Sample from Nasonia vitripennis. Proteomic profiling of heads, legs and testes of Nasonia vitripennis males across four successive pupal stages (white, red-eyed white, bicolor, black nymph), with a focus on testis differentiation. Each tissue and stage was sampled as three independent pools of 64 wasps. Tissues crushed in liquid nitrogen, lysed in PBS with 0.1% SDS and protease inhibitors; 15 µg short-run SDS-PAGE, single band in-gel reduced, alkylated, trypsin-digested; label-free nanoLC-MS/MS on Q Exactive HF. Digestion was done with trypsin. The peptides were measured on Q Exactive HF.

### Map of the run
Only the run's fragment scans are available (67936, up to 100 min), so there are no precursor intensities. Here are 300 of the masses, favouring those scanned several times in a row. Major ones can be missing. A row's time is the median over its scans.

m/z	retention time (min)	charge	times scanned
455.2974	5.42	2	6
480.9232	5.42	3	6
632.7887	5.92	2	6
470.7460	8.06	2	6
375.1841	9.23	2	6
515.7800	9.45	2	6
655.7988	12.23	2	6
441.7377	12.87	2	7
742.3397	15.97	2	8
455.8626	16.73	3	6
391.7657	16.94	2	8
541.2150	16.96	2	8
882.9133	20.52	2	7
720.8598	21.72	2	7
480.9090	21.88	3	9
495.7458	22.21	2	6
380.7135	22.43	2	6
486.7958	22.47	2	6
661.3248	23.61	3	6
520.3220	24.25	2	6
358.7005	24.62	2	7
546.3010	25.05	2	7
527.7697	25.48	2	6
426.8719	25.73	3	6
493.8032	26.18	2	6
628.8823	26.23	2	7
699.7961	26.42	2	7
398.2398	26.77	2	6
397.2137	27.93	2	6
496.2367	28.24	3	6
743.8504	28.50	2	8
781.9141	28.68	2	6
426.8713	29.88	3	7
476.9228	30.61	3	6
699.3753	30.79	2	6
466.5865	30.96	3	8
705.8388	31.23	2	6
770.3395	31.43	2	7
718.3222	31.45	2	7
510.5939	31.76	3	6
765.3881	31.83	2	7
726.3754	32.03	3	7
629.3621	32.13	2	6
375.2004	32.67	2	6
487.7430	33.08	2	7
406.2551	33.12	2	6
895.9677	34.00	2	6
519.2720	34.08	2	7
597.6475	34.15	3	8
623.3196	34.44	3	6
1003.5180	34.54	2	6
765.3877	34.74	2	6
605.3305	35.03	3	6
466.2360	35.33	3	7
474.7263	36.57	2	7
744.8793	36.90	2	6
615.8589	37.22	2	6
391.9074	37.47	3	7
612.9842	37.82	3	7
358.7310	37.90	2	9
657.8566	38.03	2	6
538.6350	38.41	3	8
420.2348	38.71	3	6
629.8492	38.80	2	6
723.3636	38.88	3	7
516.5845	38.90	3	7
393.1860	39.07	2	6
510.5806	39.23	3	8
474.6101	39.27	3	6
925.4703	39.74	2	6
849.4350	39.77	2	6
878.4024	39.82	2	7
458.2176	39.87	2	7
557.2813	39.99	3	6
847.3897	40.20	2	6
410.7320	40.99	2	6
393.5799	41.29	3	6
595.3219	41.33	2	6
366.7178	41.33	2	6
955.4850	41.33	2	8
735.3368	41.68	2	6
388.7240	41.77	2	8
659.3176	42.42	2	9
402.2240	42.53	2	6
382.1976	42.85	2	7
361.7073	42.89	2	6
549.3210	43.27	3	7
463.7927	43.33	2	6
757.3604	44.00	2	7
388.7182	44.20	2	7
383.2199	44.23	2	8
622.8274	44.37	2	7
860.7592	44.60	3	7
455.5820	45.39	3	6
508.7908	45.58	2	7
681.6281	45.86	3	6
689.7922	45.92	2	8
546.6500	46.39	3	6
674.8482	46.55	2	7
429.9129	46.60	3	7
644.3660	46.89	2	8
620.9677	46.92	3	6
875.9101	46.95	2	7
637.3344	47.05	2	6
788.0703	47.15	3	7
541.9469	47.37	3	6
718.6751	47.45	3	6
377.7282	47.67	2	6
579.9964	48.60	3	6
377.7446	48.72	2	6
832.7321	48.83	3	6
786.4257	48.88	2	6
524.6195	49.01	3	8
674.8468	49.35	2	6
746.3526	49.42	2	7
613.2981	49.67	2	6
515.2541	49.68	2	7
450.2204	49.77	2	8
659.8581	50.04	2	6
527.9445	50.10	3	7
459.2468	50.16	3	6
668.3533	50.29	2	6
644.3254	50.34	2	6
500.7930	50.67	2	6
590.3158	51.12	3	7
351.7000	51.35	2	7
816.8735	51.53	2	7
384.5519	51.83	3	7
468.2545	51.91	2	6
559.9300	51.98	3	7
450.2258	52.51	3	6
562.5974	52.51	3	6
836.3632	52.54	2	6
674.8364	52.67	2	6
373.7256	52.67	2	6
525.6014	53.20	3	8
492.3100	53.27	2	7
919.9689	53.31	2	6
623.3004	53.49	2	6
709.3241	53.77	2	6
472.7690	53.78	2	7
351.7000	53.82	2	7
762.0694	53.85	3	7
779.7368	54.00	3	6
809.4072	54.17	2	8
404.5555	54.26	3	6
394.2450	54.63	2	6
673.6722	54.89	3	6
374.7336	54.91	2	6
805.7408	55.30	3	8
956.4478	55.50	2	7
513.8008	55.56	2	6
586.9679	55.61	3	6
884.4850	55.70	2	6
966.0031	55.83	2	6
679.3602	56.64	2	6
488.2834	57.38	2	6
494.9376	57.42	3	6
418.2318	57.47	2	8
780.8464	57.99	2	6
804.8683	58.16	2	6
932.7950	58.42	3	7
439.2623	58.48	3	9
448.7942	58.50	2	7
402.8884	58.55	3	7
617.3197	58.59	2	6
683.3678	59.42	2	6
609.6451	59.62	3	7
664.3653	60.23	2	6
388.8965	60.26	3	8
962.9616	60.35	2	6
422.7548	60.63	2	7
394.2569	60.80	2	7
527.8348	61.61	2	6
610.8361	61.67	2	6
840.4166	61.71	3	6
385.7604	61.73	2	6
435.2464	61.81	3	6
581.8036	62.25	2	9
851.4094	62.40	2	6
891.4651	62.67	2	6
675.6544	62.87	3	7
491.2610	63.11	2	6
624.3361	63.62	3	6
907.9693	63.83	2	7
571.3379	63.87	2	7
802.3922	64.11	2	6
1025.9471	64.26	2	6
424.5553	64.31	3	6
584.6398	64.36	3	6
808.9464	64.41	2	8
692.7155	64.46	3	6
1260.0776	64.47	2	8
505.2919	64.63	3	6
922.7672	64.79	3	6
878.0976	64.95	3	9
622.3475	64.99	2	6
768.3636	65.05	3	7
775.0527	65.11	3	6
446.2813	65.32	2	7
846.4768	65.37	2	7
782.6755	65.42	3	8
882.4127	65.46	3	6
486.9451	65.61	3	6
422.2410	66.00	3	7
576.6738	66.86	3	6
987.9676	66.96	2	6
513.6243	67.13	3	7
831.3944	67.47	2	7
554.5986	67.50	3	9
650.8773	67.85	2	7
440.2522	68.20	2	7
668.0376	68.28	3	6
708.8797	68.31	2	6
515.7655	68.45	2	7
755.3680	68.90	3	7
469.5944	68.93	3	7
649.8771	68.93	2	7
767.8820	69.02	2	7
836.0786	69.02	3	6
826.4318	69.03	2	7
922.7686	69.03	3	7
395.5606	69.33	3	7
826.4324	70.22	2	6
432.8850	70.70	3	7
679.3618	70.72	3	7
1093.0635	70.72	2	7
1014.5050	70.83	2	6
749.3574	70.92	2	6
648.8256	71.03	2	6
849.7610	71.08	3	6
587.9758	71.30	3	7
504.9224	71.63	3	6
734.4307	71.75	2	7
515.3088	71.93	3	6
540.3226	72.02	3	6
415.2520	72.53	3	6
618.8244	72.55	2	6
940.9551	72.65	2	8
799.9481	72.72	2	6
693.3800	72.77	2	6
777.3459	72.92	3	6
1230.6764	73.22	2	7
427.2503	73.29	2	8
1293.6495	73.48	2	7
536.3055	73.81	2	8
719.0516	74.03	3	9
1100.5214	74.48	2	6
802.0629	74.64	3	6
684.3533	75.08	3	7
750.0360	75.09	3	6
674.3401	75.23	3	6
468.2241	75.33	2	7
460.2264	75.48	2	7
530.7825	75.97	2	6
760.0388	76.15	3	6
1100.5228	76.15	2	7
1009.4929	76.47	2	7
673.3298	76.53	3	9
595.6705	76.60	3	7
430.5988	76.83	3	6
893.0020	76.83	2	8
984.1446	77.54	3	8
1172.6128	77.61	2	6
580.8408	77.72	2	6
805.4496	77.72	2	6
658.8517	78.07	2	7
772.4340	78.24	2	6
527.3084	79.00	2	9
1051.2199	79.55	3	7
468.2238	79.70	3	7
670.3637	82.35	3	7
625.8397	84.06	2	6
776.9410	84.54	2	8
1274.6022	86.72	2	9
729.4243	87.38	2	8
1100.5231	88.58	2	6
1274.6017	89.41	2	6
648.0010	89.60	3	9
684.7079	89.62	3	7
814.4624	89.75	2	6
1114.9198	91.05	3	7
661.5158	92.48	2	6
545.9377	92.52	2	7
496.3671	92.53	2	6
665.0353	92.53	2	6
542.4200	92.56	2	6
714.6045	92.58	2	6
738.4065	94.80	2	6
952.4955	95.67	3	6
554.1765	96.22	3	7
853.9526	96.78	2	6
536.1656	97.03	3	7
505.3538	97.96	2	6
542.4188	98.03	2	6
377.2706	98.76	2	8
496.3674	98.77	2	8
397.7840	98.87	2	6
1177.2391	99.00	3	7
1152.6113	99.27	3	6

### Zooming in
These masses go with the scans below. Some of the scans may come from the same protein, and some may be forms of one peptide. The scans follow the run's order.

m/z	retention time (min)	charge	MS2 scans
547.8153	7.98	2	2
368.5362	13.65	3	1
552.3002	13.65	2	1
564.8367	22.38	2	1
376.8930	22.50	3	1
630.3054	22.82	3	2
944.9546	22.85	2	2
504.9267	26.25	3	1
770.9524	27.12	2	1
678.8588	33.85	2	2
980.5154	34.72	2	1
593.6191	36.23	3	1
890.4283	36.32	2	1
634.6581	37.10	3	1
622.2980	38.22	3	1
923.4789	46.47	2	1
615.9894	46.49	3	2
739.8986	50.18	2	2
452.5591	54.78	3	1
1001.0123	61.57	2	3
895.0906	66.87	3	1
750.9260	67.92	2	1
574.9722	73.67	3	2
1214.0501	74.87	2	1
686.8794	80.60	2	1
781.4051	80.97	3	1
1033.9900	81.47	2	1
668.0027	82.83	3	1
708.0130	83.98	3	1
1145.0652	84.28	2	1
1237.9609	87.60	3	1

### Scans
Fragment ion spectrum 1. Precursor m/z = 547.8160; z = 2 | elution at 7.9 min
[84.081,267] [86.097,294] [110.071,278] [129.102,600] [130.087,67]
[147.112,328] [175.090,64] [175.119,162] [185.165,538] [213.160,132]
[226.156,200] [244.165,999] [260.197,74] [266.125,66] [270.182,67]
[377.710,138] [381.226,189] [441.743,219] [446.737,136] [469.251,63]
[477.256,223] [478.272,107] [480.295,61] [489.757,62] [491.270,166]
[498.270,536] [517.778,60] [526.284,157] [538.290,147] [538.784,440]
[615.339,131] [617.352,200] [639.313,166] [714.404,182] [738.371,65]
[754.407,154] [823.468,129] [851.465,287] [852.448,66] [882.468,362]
Ion assignments:
ion	m/z
imm(K-17)	84.081
imm(L/I)	86.097
imm(H)	110.071
y1-18	129.102
y1-17	130.087
y1	147.112
a2	185.165
b2	213.160
y2-18	226.156
y2	244.165
GAH internal	266.125
b3	270.182
y6(2+)	377.710
y3	381.226
y8(2+)	441.743
b5	478.272
y4	480.295
y9(2+)	491.270
b6	615.339
y5	617.352
b7	714.404
y6	754.407
a8	823.468
b8	851.465
y8	882.468
Top candidate: LVGAHHVHPK
Probability: 99%
Close rivals: none
Source protein: Myosin heavy chain, non-muscle (A0A7M7PWB7)

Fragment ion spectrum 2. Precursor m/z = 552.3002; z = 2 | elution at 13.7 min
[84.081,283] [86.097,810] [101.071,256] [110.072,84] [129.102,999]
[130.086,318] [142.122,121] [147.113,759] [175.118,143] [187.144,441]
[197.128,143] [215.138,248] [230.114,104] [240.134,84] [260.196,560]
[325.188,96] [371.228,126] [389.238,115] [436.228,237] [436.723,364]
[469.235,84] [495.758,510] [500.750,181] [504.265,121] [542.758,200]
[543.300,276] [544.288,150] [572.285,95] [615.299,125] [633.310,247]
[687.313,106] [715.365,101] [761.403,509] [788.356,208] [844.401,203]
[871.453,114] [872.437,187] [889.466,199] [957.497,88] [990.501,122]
Ion assignments:
ion	m/z
imm(K-17)	84.081
imm(L/I)	86.097
imm(Q)	101.071
y1-18	129.102
y1-17	130.086
y1	147.113
a2	187.144
b2-18	197.128
b2	215.138
TQ internal	230.114
y2	260.196
b3-18	325.188
y3-18	371.228
y3	389.238
y7-18(2+)	436.228
y7-17(2+)	436.723
y8(2+)	495.758
y4	504.265
prec-18(2+)	543.300
y5-18	615.299
y5	633.310
b6	715.365
y6	761.403
b7	844.401
y7-18	871.453
y7-17	872.437
y7	889.466
b8	957.497
y8	990.501
Top candidate: LTQKEDELK
Probability: 99%
Close rivals: none
Source protein: Myosin heavy chain, non-muscle (A0A7M7PWB7)

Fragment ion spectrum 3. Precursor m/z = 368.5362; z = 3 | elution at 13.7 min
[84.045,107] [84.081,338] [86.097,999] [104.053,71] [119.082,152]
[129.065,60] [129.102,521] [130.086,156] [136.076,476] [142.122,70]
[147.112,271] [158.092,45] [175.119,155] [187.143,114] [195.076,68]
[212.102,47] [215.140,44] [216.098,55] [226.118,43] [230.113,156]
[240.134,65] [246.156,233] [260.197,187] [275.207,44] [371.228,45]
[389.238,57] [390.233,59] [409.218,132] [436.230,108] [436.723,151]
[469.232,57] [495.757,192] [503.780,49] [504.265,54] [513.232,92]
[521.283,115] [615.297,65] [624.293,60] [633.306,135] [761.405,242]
The same neutral mass as scan 2, in a different charge state and at about the same time. Recurring here: that scan's b2, y1, y2, y3, y4, y5, y6 and y8(2+).
Ion assignments:
ion	m/z
imm(E-18)	84.045
imm(K-17)	84.081
imm(L/I)	86.097
y1-18	129.102
y1-17	130.086
y1	147.112
a2	187.143
TQ-18 internal	212.102
b2	215.140
TQ internal	230.113
y2	260.197
y3-18	371.228
y3	389.238
y7-18(2+)	436.230
y7-17(2+)	436.723
y8(2+)	495.757
y4	504.265
y5-18	615.297
y5	633.306
y6	761.405
Top candidate: LTQKEDELK
Probability: 99%
Close rivals: none
Source protein: Myosin heavy chain, non-muscle (A0A7M7PWB7)

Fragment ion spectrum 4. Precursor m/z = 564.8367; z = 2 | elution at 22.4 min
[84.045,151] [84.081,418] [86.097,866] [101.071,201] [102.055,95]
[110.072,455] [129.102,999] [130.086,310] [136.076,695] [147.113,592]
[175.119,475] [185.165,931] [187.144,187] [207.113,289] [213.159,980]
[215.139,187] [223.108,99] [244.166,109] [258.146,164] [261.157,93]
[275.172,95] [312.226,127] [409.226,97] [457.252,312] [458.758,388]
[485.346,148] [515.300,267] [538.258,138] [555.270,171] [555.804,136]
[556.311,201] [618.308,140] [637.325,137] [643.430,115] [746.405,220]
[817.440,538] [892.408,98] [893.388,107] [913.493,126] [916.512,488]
Ion assignments:
ion	m/z
imm(Q-17)	84.045
imm(K-17)	84.081
imm(L/I)	86.097
imm(Q)	101.071
y1-18	129.102
y1-17	130.086
y1	147.113
a2	185.165
b2	213.159
y2-17	258.146
y2	275.172
b3	312.226
y7(2+)	409.226
y8(2+)	458.758
y9(2+)	515.300
y5	618.308
y6	746.405
y7	817.440
y8	916.512
Top candidate: VLVAKDDIQK
Probability: 99%
Close rivals: none
Source protein: Myosin heavy chain, non-muscle (A0A7M7PWB7)

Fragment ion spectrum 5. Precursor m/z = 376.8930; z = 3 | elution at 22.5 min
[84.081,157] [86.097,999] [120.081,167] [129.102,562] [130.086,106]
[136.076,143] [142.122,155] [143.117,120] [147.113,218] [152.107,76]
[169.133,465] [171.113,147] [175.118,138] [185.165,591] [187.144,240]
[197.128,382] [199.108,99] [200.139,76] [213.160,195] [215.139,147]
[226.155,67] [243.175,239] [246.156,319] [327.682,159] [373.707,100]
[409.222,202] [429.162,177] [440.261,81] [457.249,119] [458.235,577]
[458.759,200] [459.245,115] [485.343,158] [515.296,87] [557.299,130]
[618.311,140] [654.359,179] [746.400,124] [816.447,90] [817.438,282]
Same neutral mass as scan 4, in a different charge state and at about the same time. Shared peaks include scan 4's b2, y1, y5, y6, y7, y7(2+), y8(2+) and y9(2+).
Ion assignments:
ion	m/z
imm(K-17)	84.081
imm(L/I)	86.097
y1-18	129.102
y1-17	130.086
y1	147.113
a2	185.165
b2	213.160
y6(2+)	373.707
y7(2+)	409.222
y8(2+)	458.759
y9(2+)	515.296
y5	618.311
y6	746.400
y7	817.438
Top candidate: VLVAKDDIQK
Probability: 99%
Close rivals: none
Source protein: Myosin heavy chain, non-muscle (A0A7M7PWB7)

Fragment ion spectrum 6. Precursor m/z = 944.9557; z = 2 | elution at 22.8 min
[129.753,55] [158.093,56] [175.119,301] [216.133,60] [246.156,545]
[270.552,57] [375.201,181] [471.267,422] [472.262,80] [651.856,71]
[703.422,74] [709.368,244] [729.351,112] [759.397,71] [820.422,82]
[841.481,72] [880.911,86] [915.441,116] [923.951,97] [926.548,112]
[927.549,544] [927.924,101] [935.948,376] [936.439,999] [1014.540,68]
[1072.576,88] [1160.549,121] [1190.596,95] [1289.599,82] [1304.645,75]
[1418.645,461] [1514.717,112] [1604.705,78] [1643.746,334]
Ion assignments:
ion	m/z
y1-17	158.093
y1	175.119
y2	246.156
y3	375.201
b4	471.267
b6	729.351
y7	759.397
y16(2+)	880.911
prec-18(2+)	935.948
prec-17(2+)	936.439
y11	1160.549
y12	1289.599
y13	1418.645
b14	1514.717
y15	1604.705
b15	1643.746
Top candidate: KRADEESENAAALEEAR
Probability: 99%
Close rivals: none
Source protein: Myosin heavy chain, non-muscle (A0A7M7PWB7)

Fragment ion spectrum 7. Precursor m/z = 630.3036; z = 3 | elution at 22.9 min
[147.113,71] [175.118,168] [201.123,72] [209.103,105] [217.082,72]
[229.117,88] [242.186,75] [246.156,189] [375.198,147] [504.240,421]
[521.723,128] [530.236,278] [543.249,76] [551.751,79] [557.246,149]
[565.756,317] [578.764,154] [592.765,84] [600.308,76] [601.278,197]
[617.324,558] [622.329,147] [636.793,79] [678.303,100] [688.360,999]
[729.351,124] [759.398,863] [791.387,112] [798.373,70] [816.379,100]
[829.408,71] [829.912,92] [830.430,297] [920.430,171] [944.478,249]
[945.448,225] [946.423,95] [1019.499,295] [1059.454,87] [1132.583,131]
The same neutral mass as scan 6, at another charge and at about the same time. Shared peaks include scan 6's b6, y1, y2, y3 and y7.
Ion assignments:
ion	m/z
y1	175.118
ES internal	217.082
y2	246.156
y3	375.198
y4	504.240
b9-17(2+)	521.723
b9(2+)	530.236
b10-17(2+)	557.246
b10(2+)	565.756
b11-17(2+)	592.765
b5	600.308
b11(2+)	601.278
y5	617.324
b12(2+)	636.793
y6	688.360
b6	729.351
y7	759.398
b7-18	798.373
b7	816.379
y8	830.430
y9	944.478
Top candidate: KRADEESENAAALEEAR
Probability: 99%
Close rivals: none
Source protein: Myosin heavy chain, non-muscle (A0A7M7PWB7)
Further peaks fit a co-eluting peptide: KLVELSENGSGK (2+), giving y1 147.113, b2 242.186, y7 678.303, y8 791.387, y9 920.430, y10 1019.499, y11 1132.583

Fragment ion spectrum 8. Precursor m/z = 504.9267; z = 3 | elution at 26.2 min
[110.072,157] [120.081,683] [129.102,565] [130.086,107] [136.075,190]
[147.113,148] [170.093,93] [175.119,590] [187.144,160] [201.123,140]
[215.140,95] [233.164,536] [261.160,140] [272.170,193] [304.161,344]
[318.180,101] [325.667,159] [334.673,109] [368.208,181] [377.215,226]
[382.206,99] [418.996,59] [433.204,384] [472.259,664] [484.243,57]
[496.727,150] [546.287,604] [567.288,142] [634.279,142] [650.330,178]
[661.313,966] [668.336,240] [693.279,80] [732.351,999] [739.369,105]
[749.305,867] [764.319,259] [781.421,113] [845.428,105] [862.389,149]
Ion assignments:
ion	m/z
imm(H)	110.072
y1	175.119
TI-28 internal	187.144
TI internal	215.140
y2	304.161
b6-18(2+)	325.667
b6(2+)	334.673
b7-18(2+)	382.206
y3	433.204
b9(2+)	484.243
y4	546.287
b5	567.288
b6-18	650.330
y5	661.313
b6	668.336
y6	732.351
b7	781.421
y7	845.428
Top candidate: TKHEATIADLEER
Probability: 98%
Close rivals: none
Source protein: Myosin heavy chain, non-muscle (A0A7M7PWB7)

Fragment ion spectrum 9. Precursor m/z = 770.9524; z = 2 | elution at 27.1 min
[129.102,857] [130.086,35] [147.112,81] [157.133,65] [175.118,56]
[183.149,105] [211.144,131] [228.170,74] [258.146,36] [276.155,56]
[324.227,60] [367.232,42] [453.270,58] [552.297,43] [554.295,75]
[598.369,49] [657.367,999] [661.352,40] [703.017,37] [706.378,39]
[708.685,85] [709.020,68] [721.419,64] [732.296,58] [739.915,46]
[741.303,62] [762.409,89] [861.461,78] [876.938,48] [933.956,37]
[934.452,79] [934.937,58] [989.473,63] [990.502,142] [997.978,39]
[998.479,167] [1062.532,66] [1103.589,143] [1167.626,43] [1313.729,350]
Ion assignments:
ion	m/z
y1-18	129.102
y1-17	130.086
y1	147.112
b2-17	211.144
b2	228.170
y2-18	258.146
y2	276.155
PLL internal	324.227
PLLE internal	453.270
y9(2+)	552.297
y11(2+)	657.367
y5	661.352
y12(2+)	721.419
y6	762.409
y7	861.461
y8	990.502
y9	1103.589
y11	1313.729
Top candidate: VKPLLEVTKQEEK
Probability: 99%
Close rivals: none
Source protein: Myosin heavy chain, non-muscle (A0A7M7PWB7)

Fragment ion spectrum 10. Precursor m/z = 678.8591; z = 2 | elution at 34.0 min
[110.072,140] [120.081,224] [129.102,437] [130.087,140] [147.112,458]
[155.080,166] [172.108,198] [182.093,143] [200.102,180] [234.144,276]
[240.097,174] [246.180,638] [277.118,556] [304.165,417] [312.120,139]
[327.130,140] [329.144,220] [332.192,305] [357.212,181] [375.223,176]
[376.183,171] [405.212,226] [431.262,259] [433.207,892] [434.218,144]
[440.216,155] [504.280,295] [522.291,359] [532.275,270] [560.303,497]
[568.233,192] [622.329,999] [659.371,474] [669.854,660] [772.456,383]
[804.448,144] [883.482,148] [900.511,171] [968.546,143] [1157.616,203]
Ion assignments:
ion	m/z
y1-18	129.102
y1-17	130.087
y1	147.112
a2	172.108
b2-18	182.093
b2	200.102
b3-17	312.120
b3	329.144
y3	332.192
y4	431.262
y5	560.303
b5-17	568.233
y6	659.371
prec-18(2+)	669.854
y7	772.456
y8-17	883.482
y8	900.511
y10	1157.616
Top candidate: QAEQQLVEVNAK
Probability: 99%
Close rivals: none
Source protein: Myosin heavy chain, non-muscle (A0A7M7PWB7)

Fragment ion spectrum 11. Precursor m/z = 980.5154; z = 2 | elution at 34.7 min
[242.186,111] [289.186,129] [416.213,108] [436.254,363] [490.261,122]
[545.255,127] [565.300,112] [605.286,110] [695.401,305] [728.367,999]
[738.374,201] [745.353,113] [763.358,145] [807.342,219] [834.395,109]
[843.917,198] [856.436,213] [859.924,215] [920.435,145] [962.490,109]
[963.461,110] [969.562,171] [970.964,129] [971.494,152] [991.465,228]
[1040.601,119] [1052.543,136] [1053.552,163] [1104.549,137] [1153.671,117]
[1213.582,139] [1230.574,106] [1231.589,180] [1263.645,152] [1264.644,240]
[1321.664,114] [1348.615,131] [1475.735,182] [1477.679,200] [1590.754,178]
Ion assignments:
ion	m/z
b2	242.186
y4	490.261
y5	605.286
y7	807.342
y15(2+)	859.924
y8	920.435
b8	969.562
prec-18(2+)	971.494
y9	991.465
b9	1040.601
y10	1104.549
b10	1153.671
y12	1348.615
y13	1477.679
y14	1590.754
Top candidate: IKKLEEDIALSDDTNQK
Probability: 99%
Close rivals: none
Source protein: Myosin heavy chain, non-muscle (A0A7M7PWB7)

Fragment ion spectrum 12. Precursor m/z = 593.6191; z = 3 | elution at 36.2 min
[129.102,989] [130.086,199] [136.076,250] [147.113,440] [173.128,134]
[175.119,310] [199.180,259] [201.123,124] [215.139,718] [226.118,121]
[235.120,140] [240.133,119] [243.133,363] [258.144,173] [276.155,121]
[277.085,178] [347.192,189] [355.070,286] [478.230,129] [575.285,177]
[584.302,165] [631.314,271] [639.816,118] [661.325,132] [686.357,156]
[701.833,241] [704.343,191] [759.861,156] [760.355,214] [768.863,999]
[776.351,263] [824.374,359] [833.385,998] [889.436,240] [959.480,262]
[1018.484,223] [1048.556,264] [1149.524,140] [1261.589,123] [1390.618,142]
Ion assignments:
ion	m/z
y1-18	129.102
y1-17	130.086
y1	147.113
a2	215.139
b2	243.133
y2-18	258.144
y2	276.155
y3	347.192
y4	478.230
y11-17(2+)	631.314
y11(2+)	639.816
y12(2+)	704.343
y13-18(2+)	759.861
y13-17(2+)	760.355
y13(2+)	768.863
y14-18(2+)	824.374
y14(2+)	833.385
Top candidate: IEEEEERTTALMAEK
Probability: 99%
Close rivals: none
Source protein: Myosin heavy chain, non-muscle (A0A7M7PWB7)
Further peaks fit a co-eluting peptide: M[+15.9949]ETPGVMEIDNDEKR (3+), giving y1 175.119, b2 277.085, y5 661.325, y6 776.351, y7 889.436, y8 1018.484, y9 1149.524

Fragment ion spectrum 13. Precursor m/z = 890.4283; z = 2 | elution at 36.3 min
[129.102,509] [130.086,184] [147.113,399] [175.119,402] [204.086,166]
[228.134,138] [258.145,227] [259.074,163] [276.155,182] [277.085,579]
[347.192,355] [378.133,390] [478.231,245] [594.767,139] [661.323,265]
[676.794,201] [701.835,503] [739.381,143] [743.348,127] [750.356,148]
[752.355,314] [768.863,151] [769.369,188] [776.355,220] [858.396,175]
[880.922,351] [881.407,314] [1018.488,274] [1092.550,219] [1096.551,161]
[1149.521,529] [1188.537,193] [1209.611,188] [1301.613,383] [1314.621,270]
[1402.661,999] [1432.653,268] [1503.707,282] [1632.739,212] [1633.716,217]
Ion assignments:
ion	m/z
y1-18	129.102
y1-17	130.086
y1	147.113
y2-18	258.145
y2	276.155
y3	347.192
y4	478.231
b10(2+)	594.767
b13-18(2+)	743.348
b13(2+)	752.355
y13(2+)	768.863
y13(2+) M+1	769.369
prec-18(2+)	880.922
prec-17(2+)	881.407
b10	1188.537
b11	1301.613
b12	1432.653
b13	1503.707
b14	1632.739
Top candidate: IEEEEERTTALMAEK at M+1
Probability: 90%
Close rivals: none
Source protein: Myosin heavy chain, non-muscle (A0A7M7PWB7)

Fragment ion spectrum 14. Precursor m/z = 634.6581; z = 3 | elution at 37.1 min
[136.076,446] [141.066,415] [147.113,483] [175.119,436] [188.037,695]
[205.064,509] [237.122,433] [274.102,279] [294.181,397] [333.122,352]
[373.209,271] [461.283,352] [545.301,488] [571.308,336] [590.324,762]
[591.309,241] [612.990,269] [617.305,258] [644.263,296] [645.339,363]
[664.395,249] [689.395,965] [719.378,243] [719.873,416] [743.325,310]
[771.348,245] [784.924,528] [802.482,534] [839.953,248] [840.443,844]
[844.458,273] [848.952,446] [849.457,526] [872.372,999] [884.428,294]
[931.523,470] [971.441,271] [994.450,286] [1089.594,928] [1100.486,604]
Ion assignments:
ion	m/z
y1	175.119
y4	461.283
y10-18(2+)	571.308
y5	590.324
b6	644.263
y6	689.395
b7	743.325
y7	802.482
b8	872.372
y8	931.523
b9	971.441
b10	1100.486
Top candidate: GERGDEVEVEIVETGKR
Probability: 99%
Close rivals: none
Source protein: Myosin heavy chain, non-muscle (A0A7M7PWB7)

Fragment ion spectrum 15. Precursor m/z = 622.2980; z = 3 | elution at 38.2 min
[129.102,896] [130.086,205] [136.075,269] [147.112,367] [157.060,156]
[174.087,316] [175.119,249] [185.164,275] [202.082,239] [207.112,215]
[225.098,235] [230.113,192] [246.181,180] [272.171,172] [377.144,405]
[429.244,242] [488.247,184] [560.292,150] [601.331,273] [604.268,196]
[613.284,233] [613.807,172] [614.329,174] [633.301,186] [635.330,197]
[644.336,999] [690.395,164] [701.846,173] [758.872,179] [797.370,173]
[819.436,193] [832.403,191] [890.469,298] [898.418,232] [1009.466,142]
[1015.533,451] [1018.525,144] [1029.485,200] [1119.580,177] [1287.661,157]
Ion assignments:
ion	m/z
y1-18	129.102
y1-17	130.086
y1	147.112
a2	174.087
b2	202.082
TQ internal	230.113
FND internal	377.144
y9(2+)	560.292
y11-18(2+)	635.330
y11(2+)	644.336
y5	690.395
y12(2+)	701.846
y13(2+)	758.872
y6	819.436
y14(2+)	832.403
y7	890.469
y8	1018.525
y9	1119.580
y11	1287.661
Top candidate: NSFNDPATQAEWTQKK
Probability: 99%
Close rivals: none
Source protein: Myosin heavy chain, non-muscle (A0A7M7PWB7)

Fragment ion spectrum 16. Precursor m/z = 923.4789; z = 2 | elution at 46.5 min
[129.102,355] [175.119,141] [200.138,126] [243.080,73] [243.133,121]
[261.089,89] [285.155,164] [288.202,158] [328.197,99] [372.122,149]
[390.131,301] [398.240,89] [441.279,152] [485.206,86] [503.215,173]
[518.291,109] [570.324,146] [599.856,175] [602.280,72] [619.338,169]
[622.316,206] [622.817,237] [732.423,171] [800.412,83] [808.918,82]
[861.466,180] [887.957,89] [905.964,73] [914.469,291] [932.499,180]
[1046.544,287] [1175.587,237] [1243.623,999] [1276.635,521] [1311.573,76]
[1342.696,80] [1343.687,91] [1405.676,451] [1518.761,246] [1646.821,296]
Ion assignments:
ion	m/z
y1	175.119
b2	200.138
LE internal	243.133
y2	288.202
b4	328.197
b5	441.279
y4	518.291
b6	570.324
y5	619.338
y6	732.423
b8	800.412
y7	861.466
y16(2+)	887.957
y8	932.499
y9	1046.544
y10	1175.587
y11	1276.635
y12	1405.676
y13	1518.761
y15	1646.821
Top candidate: AKGALETENAELTTELR
Probability: 99%
Close rivals: none
Source protein: Myosin heavy chain, non-muscle (A0A7M7PWB7)

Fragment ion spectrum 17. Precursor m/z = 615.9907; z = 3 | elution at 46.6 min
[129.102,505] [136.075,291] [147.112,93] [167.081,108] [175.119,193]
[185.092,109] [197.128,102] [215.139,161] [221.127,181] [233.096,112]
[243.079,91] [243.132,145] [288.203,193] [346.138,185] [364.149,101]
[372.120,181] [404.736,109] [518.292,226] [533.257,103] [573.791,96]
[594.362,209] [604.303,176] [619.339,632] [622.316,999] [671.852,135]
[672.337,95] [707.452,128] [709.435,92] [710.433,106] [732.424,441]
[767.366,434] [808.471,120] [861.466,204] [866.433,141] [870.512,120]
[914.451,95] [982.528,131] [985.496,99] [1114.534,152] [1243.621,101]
The same neutral mass as scan 16, in a different charge state and at about the same time. The peaks in common include scan 16's y1, y2, y4, y5, y6 and y7.
Ion assignments:
ion	m/z
y1	175.119
y2	288.203
y4	518.292
y5	619.339
y6	732.424
y7	861.466
b9	914.451
b10	985.496
b11	1114.534
Top candidate: AKGALETENAELTTELR
Probability: 90%
Close rivals: none
Source protein: Myosin heavy chain, non-muscle (A0A7M7PWB7)

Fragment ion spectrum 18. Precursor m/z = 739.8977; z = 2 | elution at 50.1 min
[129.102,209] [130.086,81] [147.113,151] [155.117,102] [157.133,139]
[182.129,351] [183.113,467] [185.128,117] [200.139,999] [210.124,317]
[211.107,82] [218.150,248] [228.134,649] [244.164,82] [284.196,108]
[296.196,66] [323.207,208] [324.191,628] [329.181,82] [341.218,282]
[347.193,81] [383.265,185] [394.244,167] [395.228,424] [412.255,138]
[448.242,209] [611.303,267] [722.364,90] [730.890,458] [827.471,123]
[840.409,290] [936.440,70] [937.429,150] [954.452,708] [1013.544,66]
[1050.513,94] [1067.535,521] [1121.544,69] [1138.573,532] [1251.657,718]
Ion assignments:
ion	m/z
y1-18	129.102
y1-17	130.086
y1	147.113
LA-28 internal	157.133
LA internal	185.128
a2	200.139
b2-18	210.124
b2-17	211.107
y2	218.150
b2	228.134
VLA internal	284.196
b3-18	323.207
b3-17	324.191
y3-18	329.181
b3	341.218
y3	347.193
b4-18	394.244
b4-17	395.228
b4	412.255
y4	448.242
y5	611.303
prec-18(2+)	730.890
y7	840.409
y8-18	936.440
y8-17	937.429
y8	954.452
b9-18	1013.544
y9-17	1050.513
y9	1067.535
y10-17	1121.544
y10	1138.573
y11	1251.657
Top candidate: QVLALNTQYTEAK
Probability: 99%
Close rivals: none
Source protein: Myosin heavy chain, non-muscle (A0A7M7PWB7)

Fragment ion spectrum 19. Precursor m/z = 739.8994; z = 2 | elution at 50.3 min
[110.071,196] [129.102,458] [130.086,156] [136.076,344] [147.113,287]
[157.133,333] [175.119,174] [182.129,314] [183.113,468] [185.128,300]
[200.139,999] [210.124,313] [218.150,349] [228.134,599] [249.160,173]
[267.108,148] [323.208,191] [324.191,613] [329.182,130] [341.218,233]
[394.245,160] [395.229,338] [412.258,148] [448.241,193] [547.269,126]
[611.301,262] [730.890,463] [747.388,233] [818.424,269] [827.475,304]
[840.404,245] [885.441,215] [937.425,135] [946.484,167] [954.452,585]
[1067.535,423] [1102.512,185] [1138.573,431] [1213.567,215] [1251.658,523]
Same precursor as scan 18 and at about the same time. Recurring here: that scan's y2, y4, y5, y7, y8, y9, y10 and y11.
Ion assignments:
ion	m/z
y1-18	129.102
y1-17	130.086
imm(Y)	136.076
y1	147.113
a2	200.139
b2-18	210.124
y2	218.150
b2	228.134
b3-18	323.208
b3-17	324.191
y3-18	329.182
b3	341.218
b4-18	394.245
b4-17	395.229
b4	412.258
y4	448.241
y5	611.301
prec-18(2+)	730.890
y7	840.404
y8-17	937.425
y8	954.452
y9	1067.535
y10	1138.573
y11	1251.658
Top candidate: QVLALNTQYTEAK
Probability: 99%
Close rivals: none
Source protein: Myosin heavy chain, non-muscle (A0A7M7PWB7)
Further peaks fit a co-eluting peptide: ALDSM[+15.9949]QASLEAEAK (2+), giving b2 185.128, y5 547.269, y7 747.388, y8 818.424, y9 946.484

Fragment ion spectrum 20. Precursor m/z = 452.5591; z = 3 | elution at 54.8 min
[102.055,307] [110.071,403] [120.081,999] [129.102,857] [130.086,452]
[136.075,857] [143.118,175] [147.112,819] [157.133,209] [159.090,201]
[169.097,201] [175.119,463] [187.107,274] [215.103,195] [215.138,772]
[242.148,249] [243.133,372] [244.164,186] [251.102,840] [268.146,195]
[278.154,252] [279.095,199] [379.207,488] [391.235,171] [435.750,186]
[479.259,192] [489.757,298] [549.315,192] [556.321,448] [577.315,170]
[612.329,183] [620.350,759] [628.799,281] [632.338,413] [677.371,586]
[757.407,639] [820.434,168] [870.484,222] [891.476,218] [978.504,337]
Ion assignments:
ion	m/z
y1-18	129.102
y1-17	130.086
imm(Y)	136.075
y1	147.112
imm(W)	159.090
a2	187.107
b2	215.103
y2	278.154
y3	391.235
y8(2+)	489.757
y4	577.315
y10(2+)	628.799
y6	820.434
y7	891.476
y8	978.504
Top candidate: VDYSADKWLMK
Probability: 99%
Close rivals: none
Source protein: Myosin heavy chain, non-muscle (A0A7M7PWB7)

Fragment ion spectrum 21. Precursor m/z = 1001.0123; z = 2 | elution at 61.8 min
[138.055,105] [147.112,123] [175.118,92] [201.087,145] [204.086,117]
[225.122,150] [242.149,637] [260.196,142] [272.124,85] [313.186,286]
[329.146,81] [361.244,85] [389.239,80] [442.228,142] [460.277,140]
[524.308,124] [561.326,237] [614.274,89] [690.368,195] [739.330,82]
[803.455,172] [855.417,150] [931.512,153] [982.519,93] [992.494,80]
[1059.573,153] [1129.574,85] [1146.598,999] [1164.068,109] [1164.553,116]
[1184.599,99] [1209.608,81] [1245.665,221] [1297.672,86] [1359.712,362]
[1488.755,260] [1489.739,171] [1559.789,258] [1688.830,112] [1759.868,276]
Ion assignments:
ion	m/z
y1	147.112
AE internal	201.087
b2-17	225.122
b2	242.149
y2	260.196
AEA internal	272.124
b3	313.186
QAE internal	329.146
y3	389.239
b4	442.228
y4	460.277
y5	561.326
y6	690.368
b7-17	739.330
y7	803.455
b8	855.417
y8	931.512
prec-17(2+)	992.494
y9	1059.573
y10-17	1129.574
y10	1146.598
y11	1245.665
y12	1359.712
y13	1488.755
y14	1559.789
y15	1688.830
y16	1759.868
Top candidate: LQAEAENVSQQLETAELK
Probability: 99%
Close rivals: none
Source protein: Myosin heavy chain, non-muscle (A0A7M7PWB7)

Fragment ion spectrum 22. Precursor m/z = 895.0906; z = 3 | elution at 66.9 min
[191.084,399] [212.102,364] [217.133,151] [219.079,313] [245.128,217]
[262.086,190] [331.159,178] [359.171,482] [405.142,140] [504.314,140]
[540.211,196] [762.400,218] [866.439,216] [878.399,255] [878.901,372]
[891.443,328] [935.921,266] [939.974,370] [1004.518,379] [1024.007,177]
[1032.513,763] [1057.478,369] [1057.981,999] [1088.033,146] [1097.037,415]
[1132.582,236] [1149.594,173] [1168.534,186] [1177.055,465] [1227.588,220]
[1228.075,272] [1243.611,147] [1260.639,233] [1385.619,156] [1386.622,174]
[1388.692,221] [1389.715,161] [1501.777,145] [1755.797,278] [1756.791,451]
Ion assignments:
ion	m/z
b3-18	212.102
TC[+57.0215] internal	262.086
b4	331.159
y4	504.314
y6	762.400
y14(2+)	866.439
y7	891.443
y15(2+)	939.974
y8	1004.518
y17-17(2+)	1024.007
y17(2+)	1032.513
y18-18(2+)	1088.033
y18(2+)	1097.037
y9	1132.582
y19-17(2+)	1168.534
y19(2+)	1177.055
y20(2+)	1227.588
y10-17	1243.611
y10	1260.639
y11	1388.692
y12	1501.777
Top candidate: ASATC[+57.0215]EGQFTELQQQLEEETKQK
Probability: 99%
Close rivals: none
Source protein: Myosin heavy chain, non-muscle (A0A7M7PWB7)

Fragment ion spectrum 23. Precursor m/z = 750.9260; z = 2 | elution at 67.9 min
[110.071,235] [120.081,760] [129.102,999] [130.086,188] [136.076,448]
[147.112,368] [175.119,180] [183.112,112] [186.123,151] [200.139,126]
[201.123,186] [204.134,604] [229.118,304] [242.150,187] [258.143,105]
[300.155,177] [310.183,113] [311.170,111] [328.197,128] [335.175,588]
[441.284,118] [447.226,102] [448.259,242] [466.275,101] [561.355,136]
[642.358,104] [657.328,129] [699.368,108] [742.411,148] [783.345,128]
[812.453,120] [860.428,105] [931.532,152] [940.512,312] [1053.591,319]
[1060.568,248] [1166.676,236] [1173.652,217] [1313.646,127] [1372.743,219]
Ion assignments:
ion	m/z
y1-18	129.102
y1-17	130.086
y1	147.112
b2-17	183.112
y2-18	186.123
b2	200.139
y2	204.134
QL internal	242.150
b3-18	310.183
b3-17	311.170
b3	328.197
y3	335.175
b4	441.284
y4	448.259
y11-18(2+)	642.358
b6	699.368
prec-17(2+)	742.411
b7	812.453
y8	931.532
b8	940.512
b9	1053.591
y9	1060.568
b10	1166.676
y10	1173.652
y12	1372.743
Top candidate: KAQLEELQLLMGK
Probability: 99%
Close rivals: none
Source protein: Myosin heavy chain, non-muscle (A0A7M7PWB7)

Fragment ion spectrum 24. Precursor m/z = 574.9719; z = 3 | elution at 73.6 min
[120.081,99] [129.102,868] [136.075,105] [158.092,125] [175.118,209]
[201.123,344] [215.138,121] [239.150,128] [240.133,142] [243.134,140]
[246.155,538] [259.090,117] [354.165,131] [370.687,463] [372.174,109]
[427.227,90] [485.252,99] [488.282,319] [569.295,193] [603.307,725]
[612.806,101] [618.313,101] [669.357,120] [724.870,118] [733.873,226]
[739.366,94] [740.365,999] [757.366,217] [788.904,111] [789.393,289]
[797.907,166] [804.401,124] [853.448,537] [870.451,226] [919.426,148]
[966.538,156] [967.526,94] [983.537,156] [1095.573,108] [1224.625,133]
Ion assignments:
ion	m/z
b2-18(2+)	120.081
y1-17	158.092
y1	175.118
EL-28 internal	215.138
b2-18	239.150
b2-17	240.133
EL internal	243.134
y2	246.155
EE internal	259.090
ELE-18 internal	354.165
y6(2+)	370.687
ELE internal	372.174
y7(2+)	427.227
y4	488.282
prec-17(3+)	569.295
y5	603.307
y10(2+)	612.806
b10(2+)	618.313
y11(2+)	669.357
y12-18(2+)	724.870
y12(2+)	733.873
b12(2+)	739.366
y6	740.365
b6	757.366
y13-18(2+)	788.904
y13-17(2+)	789.393
y13(2+)	797.907
y7	853.448
b7	870.451
y8	966.538
b8	983.537
y9	1095.573
y10	1224.625
Top candidate: KQELEEILHDLEAR
Probability: 99%
Close rivals: none
Source protein: Myosin heavy chain, non-muscle (A0A7M7PWB7)

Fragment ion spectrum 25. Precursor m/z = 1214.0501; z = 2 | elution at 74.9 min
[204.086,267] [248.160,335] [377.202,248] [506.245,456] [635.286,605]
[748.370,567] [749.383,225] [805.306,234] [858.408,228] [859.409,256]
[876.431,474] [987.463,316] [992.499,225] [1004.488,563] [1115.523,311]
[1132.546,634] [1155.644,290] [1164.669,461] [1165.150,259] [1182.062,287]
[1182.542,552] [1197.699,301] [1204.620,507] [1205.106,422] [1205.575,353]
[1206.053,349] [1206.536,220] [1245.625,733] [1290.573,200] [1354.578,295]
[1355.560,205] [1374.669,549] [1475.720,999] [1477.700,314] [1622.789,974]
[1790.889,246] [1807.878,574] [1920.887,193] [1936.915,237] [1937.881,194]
Compared with scan 22, the neutral mass is about 256.16 Da lighter. Shifted by that mass: that scan's y6 to 506.245 (y4 here), y7 to 635.286 (y5 here), y8 to 748.370 (y6 here), y9 to 876.431 (y7 here), y10 to 1004.488 (y8 here).
Ion assignments:
ion	m/z
y2	248.160
y3	377.202
y4	506.245
y5	635.286
y6	748.370
b8	805.306
y7-17	859.409
y7	876.431
y8-17	987.463
y8	1004.488
y9-17	1115.523
y9	1132.546
y10	1245.625
y11	1374.669
y12	1475.720
y13	1622.789
y15	1807.878
y16	1936.915
Top candidate: ASATC[+57.0215]EGQFTELQQQLEEETK
Probability: 99%
Close rivals: none
Source protein: Myosin heavy chain, non-muscle (A0A7M7PWB7)

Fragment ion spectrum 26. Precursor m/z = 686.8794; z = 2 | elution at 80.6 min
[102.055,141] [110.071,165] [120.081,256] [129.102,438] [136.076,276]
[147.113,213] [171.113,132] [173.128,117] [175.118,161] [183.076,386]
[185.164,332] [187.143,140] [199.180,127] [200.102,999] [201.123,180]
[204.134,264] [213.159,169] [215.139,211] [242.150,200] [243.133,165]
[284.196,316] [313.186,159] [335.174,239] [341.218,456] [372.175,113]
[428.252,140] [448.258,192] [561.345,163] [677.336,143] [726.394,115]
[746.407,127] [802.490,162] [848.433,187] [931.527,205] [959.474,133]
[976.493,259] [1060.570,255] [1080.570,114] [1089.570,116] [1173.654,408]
Relative to scan 23, this peptide measures about 128.09 Da lighter. The peaks in common include scan 23's y1, y2, y3, y4, y8, y9 and y10. Moved by the same mass: scan 23's b3 to 200.102 (b2 here), b4 to 313.186 (b3 here).
Ion assignments:
ion	m/z
imm(E)	102.055
y1-18	129.102
y1	147.113
b2-17	183.076
b2	200.102
y2	204.134
LE-28 internal	215.139
QL internal	242.150
LE internal	243.133
b3	313.186
y3	335.174
LEE internal	372.175
y4	448.258
y5	561.345
y7	802.490
y8	931.527
y9	1060.570
y10	1173.654
Top candidate: AQLEELQLLMGK
Probability: 99%
Close rivals: none
Source protein: Myosin heavy chain, non-muscle (A0A7M7PWB7)

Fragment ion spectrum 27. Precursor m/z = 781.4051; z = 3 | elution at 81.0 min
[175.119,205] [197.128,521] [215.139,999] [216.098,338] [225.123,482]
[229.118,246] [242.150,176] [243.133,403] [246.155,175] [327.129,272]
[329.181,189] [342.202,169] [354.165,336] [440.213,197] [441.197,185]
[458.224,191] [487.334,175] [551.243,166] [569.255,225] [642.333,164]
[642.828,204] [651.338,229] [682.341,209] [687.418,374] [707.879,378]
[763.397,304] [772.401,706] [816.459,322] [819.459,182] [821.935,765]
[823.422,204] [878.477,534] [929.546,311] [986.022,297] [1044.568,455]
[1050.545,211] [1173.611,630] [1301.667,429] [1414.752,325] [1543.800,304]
Ion assignments:
ion	m/z
y1	175.119
a2	215.139
SQ internal	216.098
b2-18	225.123
VE internal	229.118
QL internal	242.150
b2	243.133
y2	246.155
SQL internal	329.181
LVE internal	342.202
b3-18	354.165
b4-18	441.197
LESQ internal	458.224
y4	487.334
b5-18	569.255
y11-18(2+)	642.333
y11-17(2+)	642.828
y11(2+)	651.338
b6-18	682.341
y6	687.418
y12(2+)	707.879
y13-18(2+)	763.397
y13(2+)	772.401
y7	816.459
y14(2+)	821.935
y15(2+)	878.477
y8	929.546
y17(2+)	986.022
y9	1044.568
y18(2+)	1050.545
y10	1173.611
y11	1301.667
y12	1414.752
y13	1543.800
Top candidate: ELESQLVELQEDLEAEKIAR
Probability: 99%
Close rivals: none
Source protein: Myosin heavy chain, non-muscle (A0A7M7PWB7)

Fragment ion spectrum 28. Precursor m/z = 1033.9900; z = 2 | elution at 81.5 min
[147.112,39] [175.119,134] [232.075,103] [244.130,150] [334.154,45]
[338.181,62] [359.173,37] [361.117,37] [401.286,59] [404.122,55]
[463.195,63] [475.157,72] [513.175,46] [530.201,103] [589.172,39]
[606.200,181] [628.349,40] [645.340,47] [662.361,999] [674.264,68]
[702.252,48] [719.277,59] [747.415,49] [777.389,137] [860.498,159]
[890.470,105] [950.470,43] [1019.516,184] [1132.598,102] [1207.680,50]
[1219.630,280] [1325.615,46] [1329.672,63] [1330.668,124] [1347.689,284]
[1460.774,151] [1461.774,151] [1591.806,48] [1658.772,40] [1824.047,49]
Ion assignments:
ion	m/z
y1	175.119
b2	232.075
y2	338.181
NMI internal	359.173
b3	361.117
C[+57.0215]EN internal	404.122
b4	475.157
b5-17	589.172
b5	606.200
y5-17	645.340
y5	662.361
b6-17	702.252
y6	777.389
y7	890.470
y8	1019.516
y9	1132.598
y10	1219.630
y11-18	1329.672
y11-17	1330.668
y11	1347.689
y12	1460.774
y12 M+1	1461.774
y13	1591.806
Top candidate: AC[+57.0215]ENMIQSLELDPNLYR at M+1
Probability: 99%
Close rivals: none
Source protein: Myosin heavy chain, non-muscle (A0A7M7PWB7)

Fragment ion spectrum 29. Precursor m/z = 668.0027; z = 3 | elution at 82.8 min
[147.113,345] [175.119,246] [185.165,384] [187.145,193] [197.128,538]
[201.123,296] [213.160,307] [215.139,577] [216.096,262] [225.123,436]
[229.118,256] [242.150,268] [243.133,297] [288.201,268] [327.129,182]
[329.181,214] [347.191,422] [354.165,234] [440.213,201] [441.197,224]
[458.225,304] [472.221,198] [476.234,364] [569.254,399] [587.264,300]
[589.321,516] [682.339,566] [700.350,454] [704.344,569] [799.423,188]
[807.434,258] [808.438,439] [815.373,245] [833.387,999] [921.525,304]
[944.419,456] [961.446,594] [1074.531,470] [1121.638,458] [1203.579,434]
Relative to scan 27, this peptide measures about 340.21 Da lighter. Shared peaks include that scan's b2. Shifted by that mass: that scan's y10 to 833.387 (y7 here), y11 to 961.446 (y8 here), y12 to 1074.531 (y9 here), y13 to 1203.579 (y10 here).
Ion assignments:
ion	m/z
y1	147.113
LV-28 internal	185.165
VE-28 internal	201.123
LV internal	213.160
a2	215.139
SQ internal	216.096
b2-18	225.123
VE internal	229.118
QL internal	242.150
b2	243.133
y3-18	329.181
y3	347.191
b3-18	354.165
b4-18	441.197
y4-18	458.225
y8-18(2+)	472.221
y4	476.234
b5-18	569.254
b5	587.264
y5	589.321
b6-18	682.339
b6	700.350
y6	704.344
b7	799.423
y7-18	815.373
y7	833.387
y8-17	944.419
y8	961.446
y9	1074.531
y10	1203.579
Top candidate: ELESQLVELQEDLEAEK
Probability: 99%
Close rivals: none
Source protein: Myosin heavy chain, non-muscle (A0A7M7PWB7)

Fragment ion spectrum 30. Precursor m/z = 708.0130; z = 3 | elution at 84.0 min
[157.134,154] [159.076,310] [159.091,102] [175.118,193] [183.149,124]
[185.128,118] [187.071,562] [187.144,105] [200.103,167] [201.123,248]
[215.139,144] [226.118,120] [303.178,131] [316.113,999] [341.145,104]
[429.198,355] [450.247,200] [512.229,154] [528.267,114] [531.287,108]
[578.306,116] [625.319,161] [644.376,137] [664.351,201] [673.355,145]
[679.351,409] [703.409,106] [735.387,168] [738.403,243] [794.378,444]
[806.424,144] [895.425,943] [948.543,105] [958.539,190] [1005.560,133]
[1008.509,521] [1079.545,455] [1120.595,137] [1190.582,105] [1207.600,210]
Ion assignments:
ion	m/z
AL-28 internal	157.134
a2	159.076
y1	175.118
AL internal	185.128
b2	187.071
LT-28 internal	187.144
AQ internal	200.103
LT internal	215.139
y3	303.178
b3	316.113
b4	429.198
y4	450.247
b5	528.267
y5	578.306
y6	679.351
y7	794.378
y8	895.425
y9	1008.509
y10	1079.545
y11-17	1190.582
y11	1207.600
Top candidate: DAEIVGMAQQALTDTQFGAR
Probability: 99%
Close rivals: none
Source protein: Myosin heavy chain, non-muscle (A0A7M7PWB7)

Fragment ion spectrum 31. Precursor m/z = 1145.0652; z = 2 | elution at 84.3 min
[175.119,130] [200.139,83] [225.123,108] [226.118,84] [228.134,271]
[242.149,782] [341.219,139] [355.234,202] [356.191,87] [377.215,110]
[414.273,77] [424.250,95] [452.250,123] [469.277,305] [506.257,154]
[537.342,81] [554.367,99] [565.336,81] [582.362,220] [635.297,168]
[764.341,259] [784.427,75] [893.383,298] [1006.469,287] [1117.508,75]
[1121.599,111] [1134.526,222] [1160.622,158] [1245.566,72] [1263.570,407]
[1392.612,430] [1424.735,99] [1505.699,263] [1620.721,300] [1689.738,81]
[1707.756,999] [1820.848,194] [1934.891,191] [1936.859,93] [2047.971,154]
Ion assignments:
ion	m/z
y1	175.119
LN-28 internal	200.139
b2-17	225.123
LN internal	228.134
b2	242.149
LNI internal	341.219
b3	355.234
QLN internal	356.191
y3	377.215
b4-17	452.250
b4	469.277
y4	506.257
a5	554.367
b5-17	565.336
b5	582.362
y5	635.297
y6	764.341
b7	784.427
y7	893.383
y8	1006.469
y9-17	1117.508
y9	1134.526
y10-18	1245.566
y10	1263.570
y11	1392.612
y12	1505.699
y13	1620.721
y14-18	1689.738
y14	1707.756
y15	1820.848
y16	1934.891
y17	2047.971
Top candidate: LQLNISDLEEQLEEEETTR
Probability: 90%
Close rivals: none
Source protein: Myosin heavy chain, non-muscle (A0A7M7PWB7)

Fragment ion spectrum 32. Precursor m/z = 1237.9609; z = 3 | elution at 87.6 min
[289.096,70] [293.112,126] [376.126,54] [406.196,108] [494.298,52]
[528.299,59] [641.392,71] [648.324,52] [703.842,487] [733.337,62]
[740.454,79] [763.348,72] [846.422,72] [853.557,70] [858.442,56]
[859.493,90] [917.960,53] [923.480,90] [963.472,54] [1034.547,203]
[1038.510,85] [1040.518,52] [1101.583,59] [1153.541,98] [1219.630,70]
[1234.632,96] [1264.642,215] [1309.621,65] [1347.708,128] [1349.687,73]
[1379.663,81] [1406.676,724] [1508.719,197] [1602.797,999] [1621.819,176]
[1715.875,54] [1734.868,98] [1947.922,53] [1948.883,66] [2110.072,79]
Ion assignments:
ion	m/z
C[+57.0215]GA internal	289.096
b2	293.112
SC[+57.0215]GA internal	376.126
b3	406.196
b5	648.324
y14(2+)	703.842
b6	763.348
b14-17(2+)	846.422
y17(2+)	858.442
y9	923.480
b16(2+)	963.472
y10	1038.510
b9	1101.583
y11	1153.541
b10	1264.642
y13	1309.621
y14	1406.676
y16	1602.797
y17	1715.875
Top candidate: EYILEDPKLYPFLSC[+57.0215]GALPVPGVDDAAEFASTVK
Probability: 90%
Close rivals: none
Source protein: Myosin heavy chain, non-muscle (A0A7M7PWB7)

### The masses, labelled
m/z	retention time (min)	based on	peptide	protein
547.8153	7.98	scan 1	LVGAHHVHPK	Myosin heavy chain, non-muscle (A0A7M7PWB7)
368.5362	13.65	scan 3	LTQKEDELK	Myosin heavy chain, non-muscle (A0A7M7PWB7)
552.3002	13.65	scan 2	LTQKEDELK	Myosin heavy chain, non-muscle (A0A7M7PWB7)
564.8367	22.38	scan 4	VLVAKDDIQK	Myosin heavy chain, non-muscle (A0A7M7PWB7)
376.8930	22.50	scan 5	VLVAKDDIQK	Myosin heavy chain, non-muscle (A0A7M7PWB7)
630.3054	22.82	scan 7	KRADEESENAAALEEAR	Myosin heavy chain, non-muscle (A0A7M7PWB7)
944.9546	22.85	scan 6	KRADEESENAAALEEAR	Myosin heavy chain, non-muscle (A0A7M7PWB7)
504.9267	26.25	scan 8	TKHEATIADLEER	Myosin heavy chain, non-muscle (A0A7M7PWB7)
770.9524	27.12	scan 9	VKPLLEVTKQEEK	Myosin heavy chain, non-muscle (A0A7M7PWB7)
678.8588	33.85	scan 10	QAEQQLVEVNAK	Myosin heavy chain, non-muscle (A0A7M7PWB7)
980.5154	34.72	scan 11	IKKLEEDIALSDDTNQK	Myosin heavy chain, non-muscle (A0A7M7PWB7)
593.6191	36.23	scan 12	IEEEEERTTALMAEK	Myosin heavy chain, non-muscle (A0A7M7PWB7)
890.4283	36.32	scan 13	IEEEEERTTALMAEK at M+1	Myosin heavy chain, non-muscle (A0A7M7PWB7)
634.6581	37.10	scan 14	GERGDEVEVEIVETGKR	Myosin heavy chain, non-muscle (A0A7M7PWB7)
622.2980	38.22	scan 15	NSFNDPATQAEWTQKK	Myosin heavy chain, non-muscle (A0A7M7PWB7)
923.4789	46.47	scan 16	AKGALETENAELTTELR	Myosin heavy chain, non-muscle (A0A7M7PWB7)
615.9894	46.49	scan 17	AKGALETENAELTTELR	Myosin heavy chain, non-muscle (A0A7M7PWB7)
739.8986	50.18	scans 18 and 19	QVLALNTQYTEAK	Myosin heavy chain, non-muscle (A0A7M7PWB7)
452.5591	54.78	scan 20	VDYSADKWLMK	Myosin heavy chain, non-muscle (A0A7M7PWB7)
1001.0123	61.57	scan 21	LQAEAENVSQQLETAELK	Myosin heavy chain, non-muscle (A0A7M7PWB7)
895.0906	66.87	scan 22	ASATC[+57.0215]EGQFTELQQQLEEETKQK	Myosin heavy chain, non-muscle (A0A7M7PWB7)
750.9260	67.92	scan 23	KAQLEELQLLMGK	Myosin heavy chain, non-muscle (A0A7M7PWB7)
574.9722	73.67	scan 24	KQELEEILHDLEAR	Myosin heavy chain, non-muscle (A0A7M7PWB7)
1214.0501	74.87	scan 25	ASATC[+57.0215]EGQFTELQQQLEEETK	Myosin heavy chain, non-muscle (A0A7M7PWB7)
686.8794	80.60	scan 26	AQLEELQLLMGK	Myosin heavy chain, non-muscle (A0A7M7PWB7)
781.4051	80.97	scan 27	ELESQLVELQEDLEAEKIAR	Myosin heavy chain, non-muscle (A0A7M7PWB7)
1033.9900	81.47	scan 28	AC[+57.0215]ENMIQSLELDPNLYR at M+1	Myosin heavy chain, non-muscle (A0A7M7PWB7)
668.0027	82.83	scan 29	ELESQLVELQEDLEAEK	Myosin heavy chain, non-muscle (A0A7M7PWB7)
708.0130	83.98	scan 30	DAEIVGMAQQALTDTQFGAR	Myosin heavy chain, non-muscle (A0A7M7PWB7)
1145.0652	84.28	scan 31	LQLNISDLEEQLEEEETTR	Myosin heavy chain, non-muscle (A0A7M7PWB7)
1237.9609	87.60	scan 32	EYILEDPKLYPFLSC[+57.0215]GALPVPGVDDAAEFASTVK	Myosin heavy chain, non-muscle (A0A7M7PWB7)

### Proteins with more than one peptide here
- Scans 1, 2, 3, 4, 5, 6, 7, 8, 9, 10, 11, 12, 13, 14, 15, 16, 17, 18, 19, 20, 21, 22, 23, 24, 25, 26, 27, 28, 29, 30, 31 and 32: 26 peptides of Myosin heavy chain, non-muscle (A0A7M7PWB7). These scans cover residues 23-38, 56-82, 317-350, 569-578, 599-609, 636-655, 757-773, 852-873, 928-956, 959-977, 991-1007, 1041-1053, 1086-1098, 1126-1145, 1236-1252, 1267-1278, 1296-1313, 1320-1342 and 1376-1405 of its 2009 residues.